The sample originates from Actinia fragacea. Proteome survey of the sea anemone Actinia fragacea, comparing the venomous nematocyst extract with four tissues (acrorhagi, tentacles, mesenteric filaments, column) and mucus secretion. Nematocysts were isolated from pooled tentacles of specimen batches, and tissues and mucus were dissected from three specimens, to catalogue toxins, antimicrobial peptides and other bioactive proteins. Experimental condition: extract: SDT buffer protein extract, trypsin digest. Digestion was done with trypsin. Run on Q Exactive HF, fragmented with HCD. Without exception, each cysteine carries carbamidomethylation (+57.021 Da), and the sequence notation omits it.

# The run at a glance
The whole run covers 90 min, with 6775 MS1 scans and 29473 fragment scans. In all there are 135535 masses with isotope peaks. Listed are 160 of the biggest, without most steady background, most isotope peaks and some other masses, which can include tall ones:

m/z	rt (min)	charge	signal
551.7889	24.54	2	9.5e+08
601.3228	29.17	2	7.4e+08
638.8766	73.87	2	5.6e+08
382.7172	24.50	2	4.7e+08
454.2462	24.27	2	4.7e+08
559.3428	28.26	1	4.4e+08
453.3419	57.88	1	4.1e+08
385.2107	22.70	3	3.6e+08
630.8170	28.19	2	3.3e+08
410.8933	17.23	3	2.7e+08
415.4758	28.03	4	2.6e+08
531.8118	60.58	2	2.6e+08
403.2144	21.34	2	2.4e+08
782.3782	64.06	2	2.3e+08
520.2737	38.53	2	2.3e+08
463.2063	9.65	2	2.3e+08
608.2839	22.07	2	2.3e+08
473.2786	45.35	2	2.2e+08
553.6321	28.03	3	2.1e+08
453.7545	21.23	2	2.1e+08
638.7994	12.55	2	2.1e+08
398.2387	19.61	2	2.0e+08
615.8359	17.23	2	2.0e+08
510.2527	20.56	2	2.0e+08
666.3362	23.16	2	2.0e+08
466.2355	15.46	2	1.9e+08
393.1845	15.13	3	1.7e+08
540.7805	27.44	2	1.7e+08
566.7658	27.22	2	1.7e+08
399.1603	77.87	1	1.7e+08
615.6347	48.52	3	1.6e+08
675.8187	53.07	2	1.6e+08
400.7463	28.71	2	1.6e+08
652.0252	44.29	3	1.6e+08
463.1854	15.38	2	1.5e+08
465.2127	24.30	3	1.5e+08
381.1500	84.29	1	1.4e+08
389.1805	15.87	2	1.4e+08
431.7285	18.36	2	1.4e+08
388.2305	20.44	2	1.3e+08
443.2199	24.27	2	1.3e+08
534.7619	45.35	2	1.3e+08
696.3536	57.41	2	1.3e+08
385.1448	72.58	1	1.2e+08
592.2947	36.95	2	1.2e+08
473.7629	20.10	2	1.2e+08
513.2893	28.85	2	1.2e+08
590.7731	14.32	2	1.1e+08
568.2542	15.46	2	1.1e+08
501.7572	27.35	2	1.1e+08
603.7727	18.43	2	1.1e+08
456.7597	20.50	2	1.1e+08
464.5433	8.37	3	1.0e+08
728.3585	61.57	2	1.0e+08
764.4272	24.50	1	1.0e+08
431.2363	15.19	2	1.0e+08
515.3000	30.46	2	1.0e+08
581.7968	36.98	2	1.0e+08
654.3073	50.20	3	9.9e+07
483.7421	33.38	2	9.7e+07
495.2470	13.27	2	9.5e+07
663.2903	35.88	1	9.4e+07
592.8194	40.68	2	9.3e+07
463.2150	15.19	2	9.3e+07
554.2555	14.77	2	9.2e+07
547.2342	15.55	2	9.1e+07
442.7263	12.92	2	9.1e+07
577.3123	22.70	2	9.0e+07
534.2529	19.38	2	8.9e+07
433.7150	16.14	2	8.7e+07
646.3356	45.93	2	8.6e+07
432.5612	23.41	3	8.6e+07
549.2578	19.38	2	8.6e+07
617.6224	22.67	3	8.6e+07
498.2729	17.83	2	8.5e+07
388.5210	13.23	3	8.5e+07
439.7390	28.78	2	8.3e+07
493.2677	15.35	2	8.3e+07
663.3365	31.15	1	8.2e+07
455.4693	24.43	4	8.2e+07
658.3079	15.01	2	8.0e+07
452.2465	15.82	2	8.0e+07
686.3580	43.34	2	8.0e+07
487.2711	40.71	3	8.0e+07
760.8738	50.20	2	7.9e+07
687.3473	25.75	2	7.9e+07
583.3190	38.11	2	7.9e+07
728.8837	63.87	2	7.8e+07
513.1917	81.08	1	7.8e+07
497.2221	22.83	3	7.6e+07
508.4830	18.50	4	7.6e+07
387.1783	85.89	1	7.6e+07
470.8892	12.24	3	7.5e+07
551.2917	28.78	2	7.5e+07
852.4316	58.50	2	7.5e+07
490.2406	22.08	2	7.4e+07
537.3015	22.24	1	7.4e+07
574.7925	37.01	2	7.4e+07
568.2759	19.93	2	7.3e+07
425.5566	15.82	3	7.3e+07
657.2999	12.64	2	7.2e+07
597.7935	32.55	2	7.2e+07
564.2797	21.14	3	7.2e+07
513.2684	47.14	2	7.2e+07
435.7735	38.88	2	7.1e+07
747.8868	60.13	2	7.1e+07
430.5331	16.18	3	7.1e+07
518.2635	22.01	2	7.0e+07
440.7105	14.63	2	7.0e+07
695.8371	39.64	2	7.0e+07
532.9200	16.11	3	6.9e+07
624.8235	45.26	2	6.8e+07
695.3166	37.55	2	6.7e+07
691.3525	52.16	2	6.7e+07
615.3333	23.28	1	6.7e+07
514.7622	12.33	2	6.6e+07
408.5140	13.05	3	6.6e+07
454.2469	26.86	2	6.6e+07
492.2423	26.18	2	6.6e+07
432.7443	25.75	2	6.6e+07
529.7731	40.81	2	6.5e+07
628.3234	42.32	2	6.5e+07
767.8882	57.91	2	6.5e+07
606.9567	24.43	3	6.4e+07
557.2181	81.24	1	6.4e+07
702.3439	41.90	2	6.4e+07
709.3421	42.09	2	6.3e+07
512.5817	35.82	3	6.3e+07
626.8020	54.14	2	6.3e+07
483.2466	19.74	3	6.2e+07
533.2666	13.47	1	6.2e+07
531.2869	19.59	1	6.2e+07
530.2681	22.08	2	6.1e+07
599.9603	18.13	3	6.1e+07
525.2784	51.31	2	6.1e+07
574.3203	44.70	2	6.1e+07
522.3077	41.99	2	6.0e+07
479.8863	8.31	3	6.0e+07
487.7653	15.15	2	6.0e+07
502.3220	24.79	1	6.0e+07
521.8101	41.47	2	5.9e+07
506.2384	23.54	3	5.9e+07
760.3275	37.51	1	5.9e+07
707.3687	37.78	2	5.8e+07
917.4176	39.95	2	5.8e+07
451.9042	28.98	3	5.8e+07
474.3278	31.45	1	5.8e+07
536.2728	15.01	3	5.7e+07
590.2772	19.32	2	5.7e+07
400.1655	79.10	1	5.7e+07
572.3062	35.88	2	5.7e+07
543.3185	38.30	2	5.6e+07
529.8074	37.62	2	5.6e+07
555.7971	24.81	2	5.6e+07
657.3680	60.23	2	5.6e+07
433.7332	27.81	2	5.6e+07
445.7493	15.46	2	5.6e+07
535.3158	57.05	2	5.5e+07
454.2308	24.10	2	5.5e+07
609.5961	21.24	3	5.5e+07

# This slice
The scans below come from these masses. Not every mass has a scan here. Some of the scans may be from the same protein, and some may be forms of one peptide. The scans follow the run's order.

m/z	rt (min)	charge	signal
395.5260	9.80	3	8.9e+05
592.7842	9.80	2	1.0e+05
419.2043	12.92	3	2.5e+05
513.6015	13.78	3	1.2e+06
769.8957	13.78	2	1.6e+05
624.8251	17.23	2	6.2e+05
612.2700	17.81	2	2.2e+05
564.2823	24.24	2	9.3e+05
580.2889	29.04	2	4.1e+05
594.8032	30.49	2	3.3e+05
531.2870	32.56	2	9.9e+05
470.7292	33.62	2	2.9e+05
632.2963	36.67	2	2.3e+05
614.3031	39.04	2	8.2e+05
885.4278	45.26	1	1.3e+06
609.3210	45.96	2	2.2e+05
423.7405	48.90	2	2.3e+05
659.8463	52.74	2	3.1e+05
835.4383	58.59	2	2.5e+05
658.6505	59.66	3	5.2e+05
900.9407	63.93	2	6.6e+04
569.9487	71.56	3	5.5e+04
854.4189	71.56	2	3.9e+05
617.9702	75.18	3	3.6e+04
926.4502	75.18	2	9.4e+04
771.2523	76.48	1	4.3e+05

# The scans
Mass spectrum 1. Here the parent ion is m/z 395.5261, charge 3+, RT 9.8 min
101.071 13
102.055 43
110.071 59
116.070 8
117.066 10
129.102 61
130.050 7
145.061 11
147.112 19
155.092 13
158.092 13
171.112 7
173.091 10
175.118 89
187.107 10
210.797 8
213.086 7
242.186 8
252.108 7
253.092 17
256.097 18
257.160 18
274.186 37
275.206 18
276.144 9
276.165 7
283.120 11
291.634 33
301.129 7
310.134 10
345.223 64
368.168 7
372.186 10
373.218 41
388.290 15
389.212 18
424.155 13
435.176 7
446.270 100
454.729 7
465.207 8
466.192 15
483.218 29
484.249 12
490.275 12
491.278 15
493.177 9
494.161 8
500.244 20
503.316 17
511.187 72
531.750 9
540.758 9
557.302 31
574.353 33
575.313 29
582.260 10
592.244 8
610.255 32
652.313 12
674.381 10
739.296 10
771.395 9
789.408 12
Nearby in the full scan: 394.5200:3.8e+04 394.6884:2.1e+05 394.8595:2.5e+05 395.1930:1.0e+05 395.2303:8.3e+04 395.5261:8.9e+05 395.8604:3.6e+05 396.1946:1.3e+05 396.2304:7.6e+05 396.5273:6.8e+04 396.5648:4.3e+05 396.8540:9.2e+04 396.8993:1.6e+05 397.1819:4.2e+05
What each peak is: 175.118 y1, 274.186 y2, 345.223 y3, 446.270 y4, 575.313 y5, 674.381 y6, 789.408 y7, 145.061 b2, 511.187 b5, 256.097 b5^2+, 610.255 b6, 739.296 b7, 158.092 y1-17, 257.160 y2-17, 557.302 y5-18, 771.395 y7-18, 454.729 y8-18^2+, 540.758 y10-17^2+, 493.177 b5-18, 494.161 b5-17, 592.244 b6-18, 117.066 a2, 582.260 a6, 171.112 int. AV, 173.091 int. TA, 252.108 int. NH, 253.092 int. HD, 424.155 int. GNHD, 102.055 immonium E, 110.071 immonium H
Ranked matches: {"SGNHDVETAVR": 0.99}
Further peaks fit a co-eluting peptide: KENQLADLKK, 3+, precursor 396.23. Ions: 147.112 y1, 275.206 y2, 372.186 b3, 388.290 y3, 500.244 b4, 503.316 y4, 574.353 y5

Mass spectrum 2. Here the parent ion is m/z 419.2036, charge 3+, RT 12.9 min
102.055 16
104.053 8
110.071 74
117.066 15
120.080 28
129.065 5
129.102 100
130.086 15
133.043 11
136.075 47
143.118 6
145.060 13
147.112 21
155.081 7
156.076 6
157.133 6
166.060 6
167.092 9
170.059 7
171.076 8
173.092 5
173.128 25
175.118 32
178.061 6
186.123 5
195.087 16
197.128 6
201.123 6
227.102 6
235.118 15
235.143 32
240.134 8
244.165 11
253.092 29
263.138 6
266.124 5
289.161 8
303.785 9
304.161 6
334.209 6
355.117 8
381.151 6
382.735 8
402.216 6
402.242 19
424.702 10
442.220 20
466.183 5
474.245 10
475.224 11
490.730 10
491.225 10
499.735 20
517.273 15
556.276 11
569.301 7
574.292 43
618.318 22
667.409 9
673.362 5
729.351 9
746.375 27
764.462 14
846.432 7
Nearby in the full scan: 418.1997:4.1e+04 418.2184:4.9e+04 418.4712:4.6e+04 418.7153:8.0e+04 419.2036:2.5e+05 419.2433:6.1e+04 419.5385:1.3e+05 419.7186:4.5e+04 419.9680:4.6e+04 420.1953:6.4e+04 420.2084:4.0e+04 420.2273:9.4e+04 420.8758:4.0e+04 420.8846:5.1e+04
What each peak is: 175.118 y1, 289.161 y2, 402.242 y3, 517.273 y4, 618.318 y5, 746.375 y6, 442.220 y7^2+, 499.735 y8^2+, 556.276 y9^2+, 145.060 b2, 729.351 y6-17, 490.730 y8-18^2+, 491.225 y8-17^2+, 240.134 b3-18, 475.224 b9-18^2+, 117.066 a2, 381.151 int. DHQ, 110.071 immonium H
Ranked matches: {"GSIDHQTDLNR": 0.99}

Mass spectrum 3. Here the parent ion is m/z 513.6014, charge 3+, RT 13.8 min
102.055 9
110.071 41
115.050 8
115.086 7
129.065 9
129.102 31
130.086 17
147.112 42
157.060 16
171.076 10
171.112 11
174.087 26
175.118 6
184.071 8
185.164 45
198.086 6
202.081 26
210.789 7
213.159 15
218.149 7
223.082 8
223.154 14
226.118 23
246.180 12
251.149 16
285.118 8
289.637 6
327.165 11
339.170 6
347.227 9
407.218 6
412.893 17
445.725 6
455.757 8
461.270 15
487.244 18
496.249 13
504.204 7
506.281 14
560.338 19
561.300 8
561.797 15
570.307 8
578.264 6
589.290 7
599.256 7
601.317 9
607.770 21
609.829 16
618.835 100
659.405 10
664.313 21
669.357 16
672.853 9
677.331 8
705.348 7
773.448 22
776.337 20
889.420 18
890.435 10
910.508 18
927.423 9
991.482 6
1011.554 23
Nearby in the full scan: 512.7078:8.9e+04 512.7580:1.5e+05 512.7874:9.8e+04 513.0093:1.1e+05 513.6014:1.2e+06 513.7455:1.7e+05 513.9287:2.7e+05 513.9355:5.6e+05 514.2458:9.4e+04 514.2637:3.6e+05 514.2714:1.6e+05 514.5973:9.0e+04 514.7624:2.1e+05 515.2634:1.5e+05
What each peak is: 147.112 y1, 246.180 y2, 347.227 y3, 461.270 y4, 560.338 y5, 659.405 y6, 773.448 y7, 910.508 y8, 455.757 y8^2+, 1011.554 y9, 506.281 y9^2+, 570.307 y10^2+, 618.835 y11^2+, 412.893 y11^3+, 669.357 y12^2+, 202.081 b2, 129.102 y1-18, 130.086 y1-17, 561.300 y10-18^2+, 561.797 y10-17^2+, 609.829 y11-18^2+, 184.071 b2-18, 285.118 b3-18, 174.087 a2, 226.118 int. PQ, 327.165 int. TPQ, 578.264 int. PQTHN, 677.331 int. PQTHNV, 110.071 immonium H
Ranked matches: {"NSTPQTHNVVNTVK": 0.99}

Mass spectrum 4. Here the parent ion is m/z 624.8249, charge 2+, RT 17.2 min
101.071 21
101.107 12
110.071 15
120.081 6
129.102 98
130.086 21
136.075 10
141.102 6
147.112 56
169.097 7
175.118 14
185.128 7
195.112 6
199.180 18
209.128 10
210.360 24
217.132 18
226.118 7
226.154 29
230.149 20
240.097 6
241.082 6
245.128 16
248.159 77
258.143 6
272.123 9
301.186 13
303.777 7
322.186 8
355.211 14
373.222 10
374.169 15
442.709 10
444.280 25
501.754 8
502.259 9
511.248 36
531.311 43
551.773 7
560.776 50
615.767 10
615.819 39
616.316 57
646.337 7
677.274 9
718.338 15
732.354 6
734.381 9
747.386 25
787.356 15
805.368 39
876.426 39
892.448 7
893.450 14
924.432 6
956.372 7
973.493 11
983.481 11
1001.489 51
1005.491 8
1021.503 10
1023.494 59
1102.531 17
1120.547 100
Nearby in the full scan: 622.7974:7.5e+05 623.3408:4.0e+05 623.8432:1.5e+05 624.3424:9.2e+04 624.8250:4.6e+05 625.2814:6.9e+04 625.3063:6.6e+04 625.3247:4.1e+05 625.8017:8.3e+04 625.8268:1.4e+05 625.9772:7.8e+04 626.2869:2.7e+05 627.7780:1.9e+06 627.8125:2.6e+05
What each peak is: 147.112 y1, 248.159 y2, 444.280 y4, 531.311 y5, 646.337 y6, 747.386 y7, 876.426 y8, 1023.494 y9, 1120.547 y10, 560.776 y10^2+, 226.154 b2, 373.222 b3, 502.259 b4, 718.338 b6, 805.368 b7, 1001.489 b9, 1102.531 b10, 551.773 b10^2+, 129.102 y1-18, 130.086 y1-17, 230.149 y2-18, 1005.491 y9-18, 209.128 b2-17, 355.211 b3-18, 787.356 b7-18, 442.709 b8-18^2+, 983.481 b9-18, 101.107 a1, 973.493 a9, 615.819 precursor-18^2+, 616.316 precursor-17^2+, 217.132 int. PF-28, 245.128 int. PF, 374.169 int. PFE, 677.274 int. PFETDS, 120.081 immonium F
Ranked matches: {"KPFETDSPVTK": 0.99}

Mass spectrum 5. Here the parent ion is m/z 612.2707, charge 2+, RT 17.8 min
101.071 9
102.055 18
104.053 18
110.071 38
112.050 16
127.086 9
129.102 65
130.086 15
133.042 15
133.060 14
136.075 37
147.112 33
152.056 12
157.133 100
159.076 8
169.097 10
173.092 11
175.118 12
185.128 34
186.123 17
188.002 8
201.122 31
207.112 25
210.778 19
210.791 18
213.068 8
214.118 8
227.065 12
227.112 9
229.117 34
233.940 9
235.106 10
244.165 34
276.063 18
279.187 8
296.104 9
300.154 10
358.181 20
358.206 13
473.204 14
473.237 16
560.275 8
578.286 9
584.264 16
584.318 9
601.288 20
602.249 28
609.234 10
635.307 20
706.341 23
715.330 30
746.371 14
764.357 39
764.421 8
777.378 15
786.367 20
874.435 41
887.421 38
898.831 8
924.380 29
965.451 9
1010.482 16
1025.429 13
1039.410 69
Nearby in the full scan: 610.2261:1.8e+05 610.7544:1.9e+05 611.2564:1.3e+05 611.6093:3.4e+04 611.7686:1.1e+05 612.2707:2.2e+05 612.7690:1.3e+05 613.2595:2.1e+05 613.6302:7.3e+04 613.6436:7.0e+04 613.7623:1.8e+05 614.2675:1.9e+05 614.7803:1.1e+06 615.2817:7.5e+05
What each peak is: 147.112 y1, 244.165 y2, 358.206 y3, 473.237 y4, 601.288 y5, 764.357 y6, 924.380 y7, 1039.410 y8, 185.128 b2, 300.154 b3, 129.102 y1-18, 130.086 y1-17, 584.264 y5-17, 157.133 a2, 101.071 immonium Q, 133.042 immonium C(cam), 136.075 immonium Y
Ranked matches: {"ALDCYQDNPK": 0.99}

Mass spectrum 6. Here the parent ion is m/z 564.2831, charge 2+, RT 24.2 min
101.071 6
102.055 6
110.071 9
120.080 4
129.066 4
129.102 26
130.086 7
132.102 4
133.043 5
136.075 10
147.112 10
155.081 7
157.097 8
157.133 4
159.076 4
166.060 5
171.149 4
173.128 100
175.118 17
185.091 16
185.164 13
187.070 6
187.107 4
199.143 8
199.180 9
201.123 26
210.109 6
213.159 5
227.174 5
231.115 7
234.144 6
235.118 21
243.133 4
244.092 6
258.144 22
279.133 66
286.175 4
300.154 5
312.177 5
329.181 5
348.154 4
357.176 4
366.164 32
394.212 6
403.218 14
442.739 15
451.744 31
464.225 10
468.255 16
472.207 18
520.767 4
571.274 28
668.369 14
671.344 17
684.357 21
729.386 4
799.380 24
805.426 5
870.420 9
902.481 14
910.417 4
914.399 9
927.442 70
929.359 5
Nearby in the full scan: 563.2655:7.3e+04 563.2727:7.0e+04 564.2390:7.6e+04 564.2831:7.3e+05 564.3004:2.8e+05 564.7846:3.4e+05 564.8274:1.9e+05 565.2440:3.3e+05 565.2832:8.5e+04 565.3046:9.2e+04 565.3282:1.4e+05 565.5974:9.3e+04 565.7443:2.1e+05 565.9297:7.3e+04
What each peak is: 175.118 y1, 312.177 y2, 472.207 y3, 571.274 y4, 684.357 y5, 799.380 y6, 870.420 y7, 927.442 y8, 464.225 y8^2+, 520.767 y9^2+, 201.123 b2, 258.144 b3, 329.181 b4, 910.417 y8-17, 173.128 a2, 101.071 int. GA-28, 129.066 int. GA, 159.076 int. AD-28, 185.164 int. IV-28, 187.070 int. AD, 213.159 int. IV, 244.092 int. GAD, 300.154 int. ADI, 357.176 int. LGAD, 110.071 immonium H, 133.043 immonium C(cam)
Ranked matches: {"SLGADIVCHR": 0.99}

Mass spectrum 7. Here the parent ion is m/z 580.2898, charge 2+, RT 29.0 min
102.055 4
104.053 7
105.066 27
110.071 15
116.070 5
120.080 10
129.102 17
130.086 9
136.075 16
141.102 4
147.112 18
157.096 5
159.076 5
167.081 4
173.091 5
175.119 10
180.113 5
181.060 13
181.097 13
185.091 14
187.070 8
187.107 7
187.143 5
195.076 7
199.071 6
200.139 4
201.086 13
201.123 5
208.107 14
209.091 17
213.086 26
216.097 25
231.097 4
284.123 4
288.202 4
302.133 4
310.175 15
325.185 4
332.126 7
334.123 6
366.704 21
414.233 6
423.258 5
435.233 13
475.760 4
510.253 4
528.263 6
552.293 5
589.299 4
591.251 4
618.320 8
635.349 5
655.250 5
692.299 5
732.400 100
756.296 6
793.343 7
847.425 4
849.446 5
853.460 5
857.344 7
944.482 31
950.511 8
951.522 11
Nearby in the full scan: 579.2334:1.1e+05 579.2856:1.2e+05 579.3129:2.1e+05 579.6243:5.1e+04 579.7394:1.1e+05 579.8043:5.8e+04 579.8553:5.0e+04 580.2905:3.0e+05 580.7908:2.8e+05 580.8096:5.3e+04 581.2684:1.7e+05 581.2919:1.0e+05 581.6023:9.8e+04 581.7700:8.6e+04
What each peak is: 175.119 y1, 435.233 y3, 635.349 y5, 732.400 y6, 366.704 y6^2+, 847.425 y7, 944.482 y8, 216.097 b2, 618.320 y5-17, 528.263 y9-17^2+, 199.071 b2-17, 510.253 int. PDPSI, 136.075 immonium Y
Ranked matches: {"SQPDPSIPYR": 0.99}

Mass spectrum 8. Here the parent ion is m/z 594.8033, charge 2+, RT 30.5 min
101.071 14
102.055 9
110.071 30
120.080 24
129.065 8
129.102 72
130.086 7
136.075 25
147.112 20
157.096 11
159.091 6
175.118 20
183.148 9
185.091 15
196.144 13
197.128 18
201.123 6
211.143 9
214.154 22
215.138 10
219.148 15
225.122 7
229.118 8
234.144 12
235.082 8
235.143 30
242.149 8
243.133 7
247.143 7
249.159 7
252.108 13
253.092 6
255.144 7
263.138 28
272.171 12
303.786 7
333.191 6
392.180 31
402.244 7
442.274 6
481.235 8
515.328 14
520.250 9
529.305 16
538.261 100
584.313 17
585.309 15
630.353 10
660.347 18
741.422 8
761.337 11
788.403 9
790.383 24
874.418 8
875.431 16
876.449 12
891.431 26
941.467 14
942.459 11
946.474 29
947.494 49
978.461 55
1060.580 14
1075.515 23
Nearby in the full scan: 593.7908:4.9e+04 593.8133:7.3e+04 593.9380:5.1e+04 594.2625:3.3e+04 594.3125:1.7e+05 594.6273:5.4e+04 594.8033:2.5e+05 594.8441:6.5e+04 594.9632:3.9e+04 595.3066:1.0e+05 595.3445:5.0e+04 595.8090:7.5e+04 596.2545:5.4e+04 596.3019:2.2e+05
What each peak is: 175.118 y1, 402.244 y3, 515.328 y4, 630.353 y5, 790.383 y6, 891.431 y7, 978.461 y8, 1075.515 y9, 538.261 y9^2+, 211.143 b2, 183.148 a2, 101.071 immonium Q
Ranked matches: {"IPSTCDIQVR": 0.99}

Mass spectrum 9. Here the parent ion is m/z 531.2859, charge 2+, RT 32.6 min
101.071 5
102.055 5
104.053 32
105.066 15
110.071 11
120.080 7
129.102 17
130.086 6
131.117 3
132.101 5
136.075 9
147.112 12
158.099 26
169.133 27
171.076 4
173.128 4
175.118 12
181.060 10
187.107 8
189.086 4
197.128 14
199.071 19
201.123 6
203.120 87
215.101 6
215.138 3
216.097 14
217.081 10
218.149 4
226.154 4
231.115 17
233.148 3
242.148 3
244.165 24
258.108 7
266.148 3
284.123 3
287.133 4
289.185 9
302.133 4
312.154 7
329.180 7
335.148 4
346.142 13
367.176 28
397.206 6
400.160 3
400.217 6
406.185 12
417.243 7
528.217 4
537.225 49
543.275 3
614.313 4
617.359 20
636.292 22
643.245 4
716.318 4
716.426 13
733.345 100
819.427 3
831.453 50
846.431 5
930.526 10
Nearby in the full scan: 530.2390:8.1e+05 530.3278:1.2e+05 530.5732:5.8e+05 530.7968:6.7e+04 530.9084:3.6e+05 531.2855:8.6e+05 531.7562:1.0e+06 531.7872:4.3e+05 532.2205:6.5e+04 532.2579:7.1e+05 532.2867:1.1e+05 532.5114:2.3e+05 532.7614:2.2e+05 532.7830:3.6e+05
What each peak is: 147.112 y1, 218.149 y2, 289.185 y3, 417.243 y4, 617.359 y6, 716.426 y7, 831.453 y8, 930.526 y9, 231.115 b2, 346.142 b3, 129.102 y1-18, 130.086 y1-17, 201.123 y2-17, 400.217 y4-17, 203.120 a2, 284.123 int. DVS-18, 302.133 int. DVS, 329.180 int. SLQ, 101.071 immonium Q, 104.053 immonium M
Ranked matches: {"MVDVSLQAAK": 0.99}

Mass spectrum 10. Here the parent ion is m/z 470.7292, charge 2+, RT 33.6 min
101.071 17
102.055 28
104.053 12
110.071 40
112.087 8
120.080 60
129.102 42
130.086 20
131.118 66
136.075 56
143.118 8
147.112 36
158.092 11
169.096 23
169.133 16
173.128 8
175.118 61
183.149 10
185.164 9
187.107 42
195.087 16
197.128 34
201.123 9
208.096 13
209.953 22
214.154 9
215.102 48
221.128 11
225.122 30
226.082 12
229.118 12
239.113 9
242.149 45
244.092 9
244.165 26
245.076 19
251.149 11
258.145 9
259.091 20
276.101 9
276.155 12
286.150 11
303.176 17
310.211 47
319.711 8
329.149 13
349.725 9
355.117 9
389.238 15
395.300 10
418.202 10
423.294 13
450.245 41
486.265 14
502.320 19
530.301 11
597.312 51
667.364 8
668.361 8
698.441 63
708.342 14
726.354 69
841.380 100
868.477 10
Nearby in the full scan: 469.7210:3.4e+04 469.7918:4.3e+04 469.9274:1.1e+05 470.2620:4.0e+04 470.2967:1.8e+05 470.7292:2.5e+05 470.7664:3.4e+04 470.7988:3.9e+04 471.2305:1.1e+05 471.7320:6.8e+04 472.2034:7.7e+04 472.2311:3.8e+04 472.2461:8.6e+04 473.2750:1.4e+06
What each peak is: 175.118 y1, 303.176 y2, 450.245 y3, 597.312 y4, 726.354 y5, 841.380 y6, 215.102 b2, 158.092 y1-17, 286.150 y2-17, 708.342 y5-18, 187.107 a2, 101.071 immonium Q, 102.055 immonium E, 112.087 immonium R-17, 120.080 immonium F
Ranked matches: {"VDEFFQR": 0.99}

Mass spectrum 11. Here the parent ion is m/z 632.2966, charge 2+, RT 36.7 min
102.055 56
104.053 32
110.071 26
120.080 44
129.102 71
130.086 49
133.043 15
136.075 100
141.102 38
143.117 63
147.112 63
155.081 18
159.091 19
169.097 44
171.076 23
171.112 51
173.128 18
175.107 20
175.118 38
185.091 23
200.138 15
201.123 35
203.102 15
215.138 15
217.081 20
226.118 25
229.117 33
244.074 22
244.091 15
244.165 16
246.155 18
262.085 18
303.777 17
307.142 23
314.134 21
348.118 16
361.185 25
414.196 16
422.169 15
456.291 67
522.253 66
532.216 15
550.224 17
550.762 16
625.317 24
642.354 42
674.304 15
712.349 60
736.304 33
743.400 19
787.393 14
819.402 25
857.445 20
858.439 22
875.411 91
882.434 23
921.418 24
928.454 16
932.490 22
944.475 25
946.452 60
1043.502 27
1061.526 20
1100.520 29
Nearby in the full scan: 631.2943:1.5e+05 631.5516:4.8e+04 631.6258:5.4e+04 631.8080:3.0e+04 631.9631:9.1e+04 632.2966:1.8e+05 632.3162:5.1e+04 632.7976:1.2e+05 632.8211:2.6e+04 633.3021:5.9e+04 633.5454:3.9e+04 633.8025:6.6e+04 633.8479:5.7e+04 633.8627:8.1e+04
What each peak is: 147.112 y1, 625.317 y5, 712.349 y6, 875.411 y7, 946.452 y8, 1043.502 y9, 522.253 y9^2+, 1100.520 y10, 550.762 y10^2+, 129.102 y1-18, 130.086 y1-17, 226.118 int. GPA, 136.075 immonium Y
Ranked matches: {"YGPAYSYSLDK": 0.99}

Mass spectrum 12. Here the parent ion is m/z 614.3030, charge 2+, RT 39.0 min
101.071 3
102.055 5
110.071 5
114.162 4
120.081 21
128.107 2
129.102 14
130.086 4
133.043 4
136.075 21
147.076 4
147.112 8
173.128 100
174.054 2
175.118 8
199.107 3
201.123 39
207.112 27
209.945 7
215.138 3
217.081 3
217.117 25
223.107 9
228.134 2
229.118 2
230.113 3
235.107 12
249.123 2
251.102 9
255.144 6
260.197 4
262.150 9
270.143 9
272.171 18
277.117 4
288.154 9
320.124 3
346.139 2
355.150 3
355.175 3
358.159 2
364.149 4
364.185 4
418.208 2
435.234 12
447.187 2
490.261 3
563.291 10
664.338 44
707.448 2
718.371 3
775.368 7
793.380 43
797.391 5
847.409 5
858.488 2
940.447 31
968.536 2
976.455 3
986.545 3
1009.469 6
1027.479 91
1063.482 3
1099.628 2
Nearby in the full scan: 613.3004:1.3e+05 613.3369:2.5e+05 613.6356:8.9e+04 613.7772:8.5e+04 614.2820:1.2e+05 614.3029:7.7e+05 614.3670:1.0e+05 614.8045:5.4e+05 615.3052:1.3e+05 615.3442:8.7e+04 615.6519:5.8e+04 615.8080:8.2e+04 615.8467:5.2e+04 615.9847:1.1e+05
What each peak is: 175.118 y1, 272.171 y2, 435.234 y3, 563.291 y4, 664.338 y5, 940.447 y7, 1027.479 y8, 201.123 b2, 288.154 b3, 255.144 y2-17, 418.208 y3-17, 1009.469 y8-18, 270.143 b3-18, 173.128 a2, 207.112 int. SF-28, 230.113 int. TQ, 235.107 int. SF, 249.123 int. FE-28, 277.117 int. FE, 346.139 int. SFE-18, 364.149 int. SFE, 101.071 immonium Q, 102.055 immonium E, 120.081 immonium F, 136.075 immonium Y
Ranked matches: {"SLSFETQYPR": 0.99}

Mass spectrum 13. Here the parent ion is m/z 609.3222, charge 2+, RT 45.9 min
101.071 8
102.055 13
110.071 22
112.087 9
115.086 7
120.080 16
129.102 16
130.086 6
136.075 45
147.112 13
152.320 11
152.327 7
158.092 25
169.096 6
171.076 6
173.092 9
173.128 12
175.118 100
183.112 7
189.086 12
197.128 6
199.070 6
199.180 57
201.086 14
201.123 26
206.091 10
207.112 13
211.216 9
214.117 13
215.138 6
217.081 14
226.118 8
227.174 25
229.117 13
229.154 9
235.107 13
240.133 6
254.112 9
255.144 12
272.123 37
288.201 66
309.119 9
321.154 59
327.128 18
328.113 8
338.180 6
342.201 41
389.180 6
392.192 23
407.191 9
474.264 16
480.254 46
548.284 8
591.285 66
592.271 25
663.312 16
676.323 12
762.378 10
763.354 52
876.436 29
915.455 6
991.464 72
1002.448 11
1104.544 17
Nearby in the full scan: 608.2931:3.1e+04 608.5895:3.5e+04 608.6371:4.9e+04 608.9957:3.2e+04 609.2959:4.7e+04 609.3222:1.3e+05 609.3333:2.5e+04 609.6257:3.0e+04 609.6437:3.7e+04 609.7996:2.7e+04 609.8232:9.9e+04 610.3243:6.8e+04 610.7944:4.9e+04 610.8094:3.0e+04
What each peak is: 175.118 y1, 288.201 y2, 474.264 y4, 676.323 y6, 763.354 y7, 876.436 y8, 991.464 y9, 1104.544 y10, 227.174 b2, 342.201 b3, 158.092 y1-17, 199.180 a2, 112.087 immonium R-17
Ranked matches: {"ILDISSDADLR": 0.99}

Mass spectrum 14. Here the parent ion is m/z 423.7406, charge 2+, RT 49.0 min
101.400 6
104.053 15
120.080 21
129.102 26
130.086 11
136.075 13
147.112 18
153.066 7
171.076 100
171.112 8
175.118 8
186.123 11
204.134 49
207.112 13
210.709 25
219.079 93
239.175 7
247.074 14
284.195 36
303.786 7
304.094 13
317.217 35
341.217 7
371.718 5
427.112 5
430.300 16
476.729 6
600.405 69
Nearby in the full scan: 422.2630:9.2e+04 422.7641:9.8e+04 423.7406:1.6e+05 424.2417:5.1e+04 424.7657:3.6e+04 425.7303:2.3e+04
What each peak is: 147.112 y1, 204.134 y2, 317.217 y3, 430.300 y4, 600.405 y6, 247.074 b2, 304.094 b3, 129.102 y1-18, 130.086 y1-17, 186.123 y2-18, 219.079 a2, 171.112 int. GL, 284.195 int. GLL, 104.053 immonium M
Ranked matches: {"DMGLLLGK": 0.99}

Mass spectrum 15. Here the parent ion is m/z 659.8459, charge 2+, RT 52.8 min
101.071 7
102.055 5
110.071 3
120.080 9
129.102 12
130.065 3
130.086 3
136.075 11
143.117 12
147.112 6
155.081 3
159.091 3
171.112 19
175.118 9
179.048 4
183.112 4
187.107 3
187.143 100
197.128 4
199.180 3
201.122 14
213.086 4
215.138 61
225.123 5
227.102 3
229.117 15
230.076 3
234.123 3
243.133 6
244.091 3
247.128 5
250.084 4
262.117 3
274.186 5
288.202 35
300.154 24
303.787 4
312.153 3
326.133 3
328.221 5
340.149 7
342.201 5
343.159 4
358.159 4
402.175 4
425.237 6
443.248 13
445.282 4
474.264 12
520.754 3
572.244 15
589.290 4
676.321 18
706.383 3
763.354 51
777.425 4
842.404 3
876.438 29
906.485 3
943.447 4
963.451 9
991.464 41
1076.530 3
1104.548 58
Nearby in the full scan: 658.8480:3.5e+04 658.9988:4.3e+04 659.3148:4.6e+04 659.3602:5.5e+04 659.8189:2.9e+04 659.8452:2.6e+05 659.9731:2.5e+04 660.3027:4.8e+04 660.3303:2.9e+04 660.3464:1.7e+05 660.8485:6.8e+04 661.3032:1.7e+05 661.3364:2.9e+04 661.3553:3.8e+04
Relative to scan 13, this peptide measures about 101.05 Da heavier. The peaks in common include scan 13's y1, y2, y4, y6, y7, y8, y9 and y10. Moved by the same mass: scan 13's b2 to 328.221 (b3 here), b3 to 443.248 (b4 here).
What each peak is: 175.118 y1, 288.202 y2, 474.264 y4, 589.290 y5, 676.321 y6, 763.354 y7, 876.438 y8, 991.464 y9, 1104.548 y10, 215.138 b2, 328.221 b3, 443.248 b4, 197.128 b2-18, 425.237 b4-18, 187.143 a2, 183.112 int. IS-18, 201.122 int. IS, 229.117 int. LD, 300.154 int. ADL, 342.201 int. ILD
Ranked matches: {"TILDISSDADLR": 0.99}

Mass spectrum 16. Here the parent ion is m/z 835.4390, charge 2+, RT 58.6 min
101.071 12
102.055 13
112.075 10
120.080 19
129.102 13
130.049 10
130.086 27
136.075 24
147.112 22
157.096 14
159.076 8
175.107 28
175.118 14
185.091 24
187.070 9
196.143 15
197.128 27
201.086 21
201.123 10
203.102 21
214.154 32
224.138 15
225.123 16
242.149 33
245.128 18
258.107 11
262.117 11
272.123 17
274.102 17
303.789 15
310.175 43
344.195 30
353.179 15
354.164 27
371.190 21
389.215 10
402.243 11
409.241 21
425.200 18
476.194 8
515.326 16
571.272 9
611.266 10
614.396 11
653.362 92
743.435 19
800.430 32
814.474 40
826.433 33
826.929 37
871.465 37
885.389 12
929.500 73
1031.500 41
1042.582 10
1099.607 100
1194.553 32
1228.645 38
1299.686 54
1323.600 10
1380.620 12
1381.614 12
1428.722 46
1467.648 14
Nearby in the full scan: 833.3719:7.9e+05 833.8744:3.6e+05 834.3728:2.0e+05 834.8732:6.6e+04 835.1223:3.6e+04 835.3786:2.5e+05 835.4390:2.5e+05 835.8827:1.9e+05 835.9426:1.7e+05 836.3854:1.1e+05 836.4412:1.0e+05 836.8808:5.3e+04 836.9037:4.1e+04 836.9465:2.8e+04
What each peak is: 175.118 y1, 402.243 y3, 515.326 y4, 614.396 y5, 743.435 y6, 814.474 y7, 929.500 y8, 1042.582 y9, 1099.607 y10, 1228.645 y11, 1299.686 y12, 1428.722 y13, 242.149 b2, 371.190 b3, 571.272 b5, 224.138 b2-18, 225.123 b2-17, 353.179 b3-18, 354.164 b3-17, 425.200 b4-17, 611.266 b6-17, 101.071 a1, 214.154 a2, 826.433 precursor-18^2+, 826.929 precursor-17^2+, 159.076 int. EG-28, 187.070 int. EG, 201.086 int. EA, 258.107 int. AEG, 102.055 immonium E
Ranked matches: {"QLEAEGIDAEVINLR": 0.99}
Further peaks fit a co-eluting peptide: TTSGEYCAFPFVYK, 2+, precursor 835.38. Ions: 147.112 y1, 203.102 b2, 310.175 y2, 409.241 y3, 476.194 b5, 653.362 y5, 800.430 y6, 871.465 y7, 1031.500 y8, 1194.553 y9, 1323.600 y10, 1380.620 y11, 1467.648 y12

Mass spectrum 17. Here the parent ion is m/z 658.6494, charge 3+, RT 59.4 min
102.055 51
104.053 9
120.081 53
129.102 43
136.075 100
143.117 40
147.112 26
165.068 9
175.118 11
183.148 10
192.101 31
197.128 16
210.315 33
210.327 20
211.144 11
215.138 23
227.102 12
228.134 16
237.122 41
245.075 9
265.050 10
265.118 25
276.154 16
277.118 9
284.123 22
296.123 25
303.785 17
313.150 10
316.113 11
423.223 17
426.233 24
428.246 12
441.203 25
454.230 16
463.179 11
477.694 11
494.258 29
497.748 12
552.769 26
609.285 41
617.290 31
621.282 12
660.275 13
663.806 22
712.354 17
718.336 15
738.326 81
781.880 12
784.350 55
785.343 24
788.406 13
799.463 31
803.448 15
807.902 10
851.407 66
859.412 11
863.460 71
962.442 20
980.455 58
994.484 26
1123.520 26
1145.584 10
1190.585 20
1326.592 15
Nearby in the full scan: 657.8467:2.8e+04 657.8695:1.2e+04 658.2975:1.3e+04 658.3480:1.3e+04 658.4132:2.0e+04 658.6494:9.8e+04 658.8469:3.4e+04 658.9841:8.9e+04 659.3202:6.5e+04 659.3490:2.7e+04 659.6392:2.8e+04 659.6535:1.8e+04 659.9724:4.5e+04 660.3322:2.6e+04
What each peak is: 147.112 y1, 276.154 y2, 423.223 y3, 494.258 y4, 609.285 y5, 738.326 y6, 851.407 y7, 980.455 y8, 1190.585 y10, 781.880 y13^2+, 265.118 b2, 784.350 b6, 441.203 b7^2+, 994.484 b8, 497.748 b8^2+, 1123.520 b9, 129.102 y1-18, 962.442 y8-18, 237.122 a2, 183.148 int. PL-28, 211.144 int. PL, 227.102 int. EP, 245.075 int. DE, 277.118 int. FE, 316.113 int. EDA, 463.179 int. EDAF, 102.055 immonium E, 120.081 immonium F, 136.075 immonium Y
Ranked matches: {"YTFKDEPLEIEDAFEK": 0.99}

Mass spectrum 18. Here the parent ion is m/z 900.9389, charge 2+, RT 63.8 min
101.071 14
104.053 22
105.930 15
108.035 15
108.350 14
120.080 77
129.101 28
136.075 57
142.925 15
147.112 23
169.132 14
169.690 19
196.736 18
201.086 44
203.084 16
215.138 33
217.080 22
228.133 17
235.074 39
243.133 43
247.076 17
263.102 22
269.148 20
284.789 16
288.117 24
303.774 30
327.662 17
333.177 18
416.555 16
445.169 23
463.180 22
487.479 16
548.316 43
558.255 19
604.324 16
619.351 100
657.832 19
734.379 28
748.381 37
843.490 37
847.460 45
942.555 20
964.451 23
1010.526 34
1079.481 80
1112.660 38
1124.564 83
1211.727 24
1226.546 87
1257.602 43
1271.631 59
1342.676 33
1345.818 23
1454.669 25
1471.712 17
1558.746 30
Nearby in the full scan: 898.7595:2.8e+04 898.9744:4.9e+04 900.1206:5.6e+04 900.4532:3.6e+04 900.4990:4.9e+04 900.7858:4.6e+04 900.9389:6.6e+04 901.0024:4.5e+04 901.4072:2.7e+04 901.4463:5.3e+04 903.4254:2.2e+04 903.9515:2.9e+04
What each peak is: 548.316 y4, 619.351 y5, 734.379 y6, 847.460 y7, 1010.526 y8, 1124.564 y9, 1271.631 y10, 1342.676 y11, 1471.712 y12, 1558.746 y13, 243.133 b2, 1454.669 y12-17, 215.138 a2, 201.086 int. EA, 217.080 int. ES, 288.117 int. SEA, 120.080 immonium F, 136.075 immonium Y
Ranked matches: {"IESEAFNYLDAPIYR": 0.99}

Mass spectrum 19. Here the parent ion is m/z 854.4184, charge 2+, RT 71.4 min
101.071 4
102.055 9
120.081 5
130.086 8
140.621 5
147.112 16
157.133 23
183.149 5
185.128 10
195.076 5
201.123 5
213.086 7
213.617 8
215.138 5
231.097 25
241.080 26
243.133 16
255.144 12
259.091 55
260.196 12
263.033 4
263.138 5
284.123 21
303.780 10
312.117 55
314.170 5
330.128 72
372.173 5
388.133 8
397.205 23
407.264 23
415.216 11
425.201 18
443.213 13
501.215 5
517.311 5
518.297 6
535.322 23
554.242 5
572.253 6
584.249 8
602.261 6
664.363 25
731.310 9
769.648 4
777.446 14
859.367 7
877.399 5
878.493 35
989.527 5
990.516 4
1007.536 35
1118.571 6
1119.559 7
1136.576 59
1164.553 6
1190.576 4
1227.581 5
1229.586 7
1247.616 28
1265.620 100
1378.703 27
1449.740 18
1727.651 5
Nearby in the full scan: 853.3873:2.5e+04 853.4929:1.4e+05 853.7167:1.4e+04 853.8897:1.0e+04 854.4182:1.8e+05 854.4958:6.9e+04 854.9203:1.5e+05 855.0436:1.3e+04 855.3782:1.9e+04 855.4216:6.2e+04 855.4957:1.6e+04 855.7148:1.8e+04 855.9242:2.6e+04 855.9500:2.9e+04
What each peak is: 147.112 y1, 260.196 y2, 407.264 y3, 535.322 y4, 664.363 y5, 777.446 y6, 878.493 y7, 1007.536 y8, 1136.576 y9, 1265.620 y10, 1378.703 y11, 1449.740 y12, 259.091 b2, 330.128 b3, 443.213 b4, 572.253 b5, 130.086 y1-17, 517.311 y4-18, 518.297 y4-17, 989.527 y8-18, 990.516 y8-17, 1118.571 y9-18, 1119.559 y9-17, 1247.616 y10-18, 241.080 b2-18, 312.117 b3-18, 425.201 b4-18, 554.242 b5-18, 102.055 a1, 231.097 a2, 415.216 a4, 157.133 int. AI-28, 185.128 int. AI, 215.138 int. TL, 243.133 int. IE, 314.170 int. EAI, 372.173 int. IEE, 388.133 int. EEE, 501.215 int. IEEE, 101.071 immonium Q, 120.081 immonium F
Ranked matches: {"EEAIEEETLEQFLK": 0.99}

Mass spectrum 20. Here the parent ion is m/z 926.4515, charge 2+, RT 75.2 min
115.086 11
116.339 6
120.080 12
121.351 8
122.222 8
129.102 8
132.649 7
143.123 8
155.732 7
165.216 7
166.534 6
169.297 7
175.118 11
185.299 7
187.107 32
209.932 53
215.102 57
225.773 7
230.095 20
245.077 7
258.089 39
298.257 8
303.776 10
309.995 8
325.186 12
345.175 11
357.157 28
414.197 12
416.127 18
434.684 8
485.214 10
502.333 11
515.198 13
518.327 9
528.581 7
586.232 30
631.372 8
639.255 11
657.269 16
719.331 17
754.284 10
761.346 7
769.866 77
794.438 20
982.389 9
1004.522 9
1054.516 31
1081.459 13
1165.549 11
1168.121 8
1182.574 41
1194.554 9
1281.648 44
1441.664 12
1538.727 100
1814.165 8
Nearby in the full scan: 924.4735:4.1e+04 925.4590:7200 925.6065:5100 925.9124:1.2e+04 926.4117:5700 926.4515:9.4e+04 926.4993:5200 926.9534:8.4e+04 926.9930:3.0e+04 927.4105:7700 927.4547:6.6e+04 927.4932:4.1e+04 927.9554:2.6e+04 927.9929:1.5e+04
What each peak is: 175.118 y1, 502.333 y4, 631.372 y5, 794.438 y6, 1054.516 y8, 1182.574 y9, 1281.648 y10, 1441.664 y11, 1538.727 y12, 769.866 y12^2+, 215.102 b2, 1165.549 y9-17, 761.346 y12-17^2+, 187.107 a2, 230.095 int. PC-28, 258.089 int. PC, 357.157 int. VPC, 485.214 int. PCVQ
Ranked matches: {"DVVPCVQEMYETILR": 0.99}

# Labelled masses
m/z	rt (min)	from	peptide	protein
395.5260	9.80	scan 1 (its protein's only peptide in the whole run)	SGNHDVETAVR	Matrilysin-like (A0A6P8HNB5) (rests on one peptide)
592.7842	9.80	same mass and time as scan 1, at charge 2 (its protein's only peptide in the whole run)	SGNHDVETAVR	Matrilysin-like (A0A6P8HNB5) (rests on one peptide)
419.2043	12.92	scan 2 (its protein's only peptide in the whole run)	GSIDHQTDLNR	SLAIN motif-containing protein 2-like isoform X1 (A0A6P8HEW2) (rests on one peptide)
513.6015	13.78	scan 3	NSTPQTHNVVNTVK	Pyruvate dehydrogenase E1 component subunit beta (A0A6P8IP33)
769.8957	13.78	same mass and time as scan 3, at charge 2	NSTPQTHNVVNTVK	Pyruvate dehydrogenase E1 component subunit beta (A0A6P8IP33)
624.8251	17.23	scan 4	KPFETDSPVTK	Probable S-adenosylmethionine-dependent methyltransferase At5g38780 isoform X1 (A0A6P8HRC1)
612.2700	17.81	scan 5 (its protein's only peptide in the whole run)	ALDCYQDNPK	MICOS complex subunit MIC19-like (A0A6P8IIK0) (rests on one peptide)
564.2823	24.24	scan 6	SLGADIVCHR	Chloride intracellular channel exc-4-like (A0A6P8IYY3)
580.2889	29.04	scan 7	SQPDPSIPYR	Uncharacterized protein LOC116294805 (A0A6P8HS82)
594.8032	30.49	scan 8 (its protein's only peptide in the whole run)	IPSTCDIQVR	Protein-glucosylgalactosylhydroxylysine glucosidase (A0A6P8HET2) (rests on one peptide)
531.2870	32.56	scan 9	MVDVSLQAAK	Pyruvate dehydrogenase E1 component subunit beta (A0A6P8IP33)
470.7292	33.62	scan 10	VDEFFQR	Probable S-adenosylmethionine-dependent methyltransferase At5g38780 isoform X1 (A0A6P8HRC1)
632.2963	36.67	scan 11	YGPAYSYSLDK	Muscle M-line assembly protein unc-89-like (A0A6P8IYK7)
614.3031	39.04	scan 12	SLSFETQYPR	Tropomodulin-1-like (A0A6P8IEN3)
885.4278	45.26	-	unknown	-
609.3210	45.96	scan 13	ILDISSDADLR	SH3 domain-binding glutamic acid-rich-like protein (A0A6P8INB4)
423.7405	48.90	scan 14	DMGLLLGK	Alanine--glyoxylate aminotransferase 2, mitochondrial (A0A6P8J3S5)
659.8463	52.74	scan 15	TILDISSDADLR	SH3 domain-binding glutamic acid-rich-like protein (A0A6P8INB4)
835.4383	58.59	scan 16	QLEAEGIDAEVINLR	Pyruvate dehydrogenase E1 component subunit beta (A0A6P8IP33)
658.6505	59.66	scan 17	YTFKDEPLEIEDAFEK	Chloride intracellular channel exc-4-like (A0A6P8IYY3)
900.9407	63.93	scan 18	IESEAFNYLDAPIYR	Pyruvate dehydrogenase E1 component subunit beta (A0A6P8IP33)
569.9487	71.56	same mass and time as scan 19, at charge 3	EEAIEEETLEQFLK	SH3 domain-binding glutamic acid-rich-like protein (A0A6P8INB4)
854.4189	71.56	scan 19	EEAIEEETLEQFLK	SH3 domain-binding glutamic acid-rich-like protein (A0A6P8INB4)
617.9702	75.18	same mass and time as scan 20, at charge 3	DVVPCVQEMYETILR	AP complex subunit beta (A0A6P8HJ22)
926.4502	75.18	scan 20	DVVPCVQEMYETILR	AP complex subunit beta (A0A6P8HJ22)
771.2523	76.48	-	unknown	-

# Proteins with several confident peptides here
- Scans 3, 9, 16 and 18: 4 peptides of Pyruvate dehydrogenase E1 component subunit beta (LOC116303270, A0A6P8IP33, Actinia tenebrosa). These scans cover residues 250-274, 315-329 and 346-359 of its 365 residues.
- Scans 4 and 10: 2 peptides of Probable S-adenosylmethionine-dependent methyltransferase At5g38780 isoform X1 (LOC116292085, A0A6P8HRC1, Actinia tenebrosa). These scans cover residues 296-306 and 370-376 of its 402 residues.
- Scans 6 and 17: 2 peptides of Chloride intracellular channel exc-4-like (LOC116305270, A0A6P8IYY3, Actinia tenebrosa). These scans cover residues 21-30 and 77-92 of its 254 residues.
- Scans 13, 15 and 19: 3 peptides of SH3 domain-binding glutamic acid-rich-like protein (LOC116303176, A0A6P8INB4, Actinia tenebrosa). These scans cover residues 37-48 and 79-92 of its 94 residues.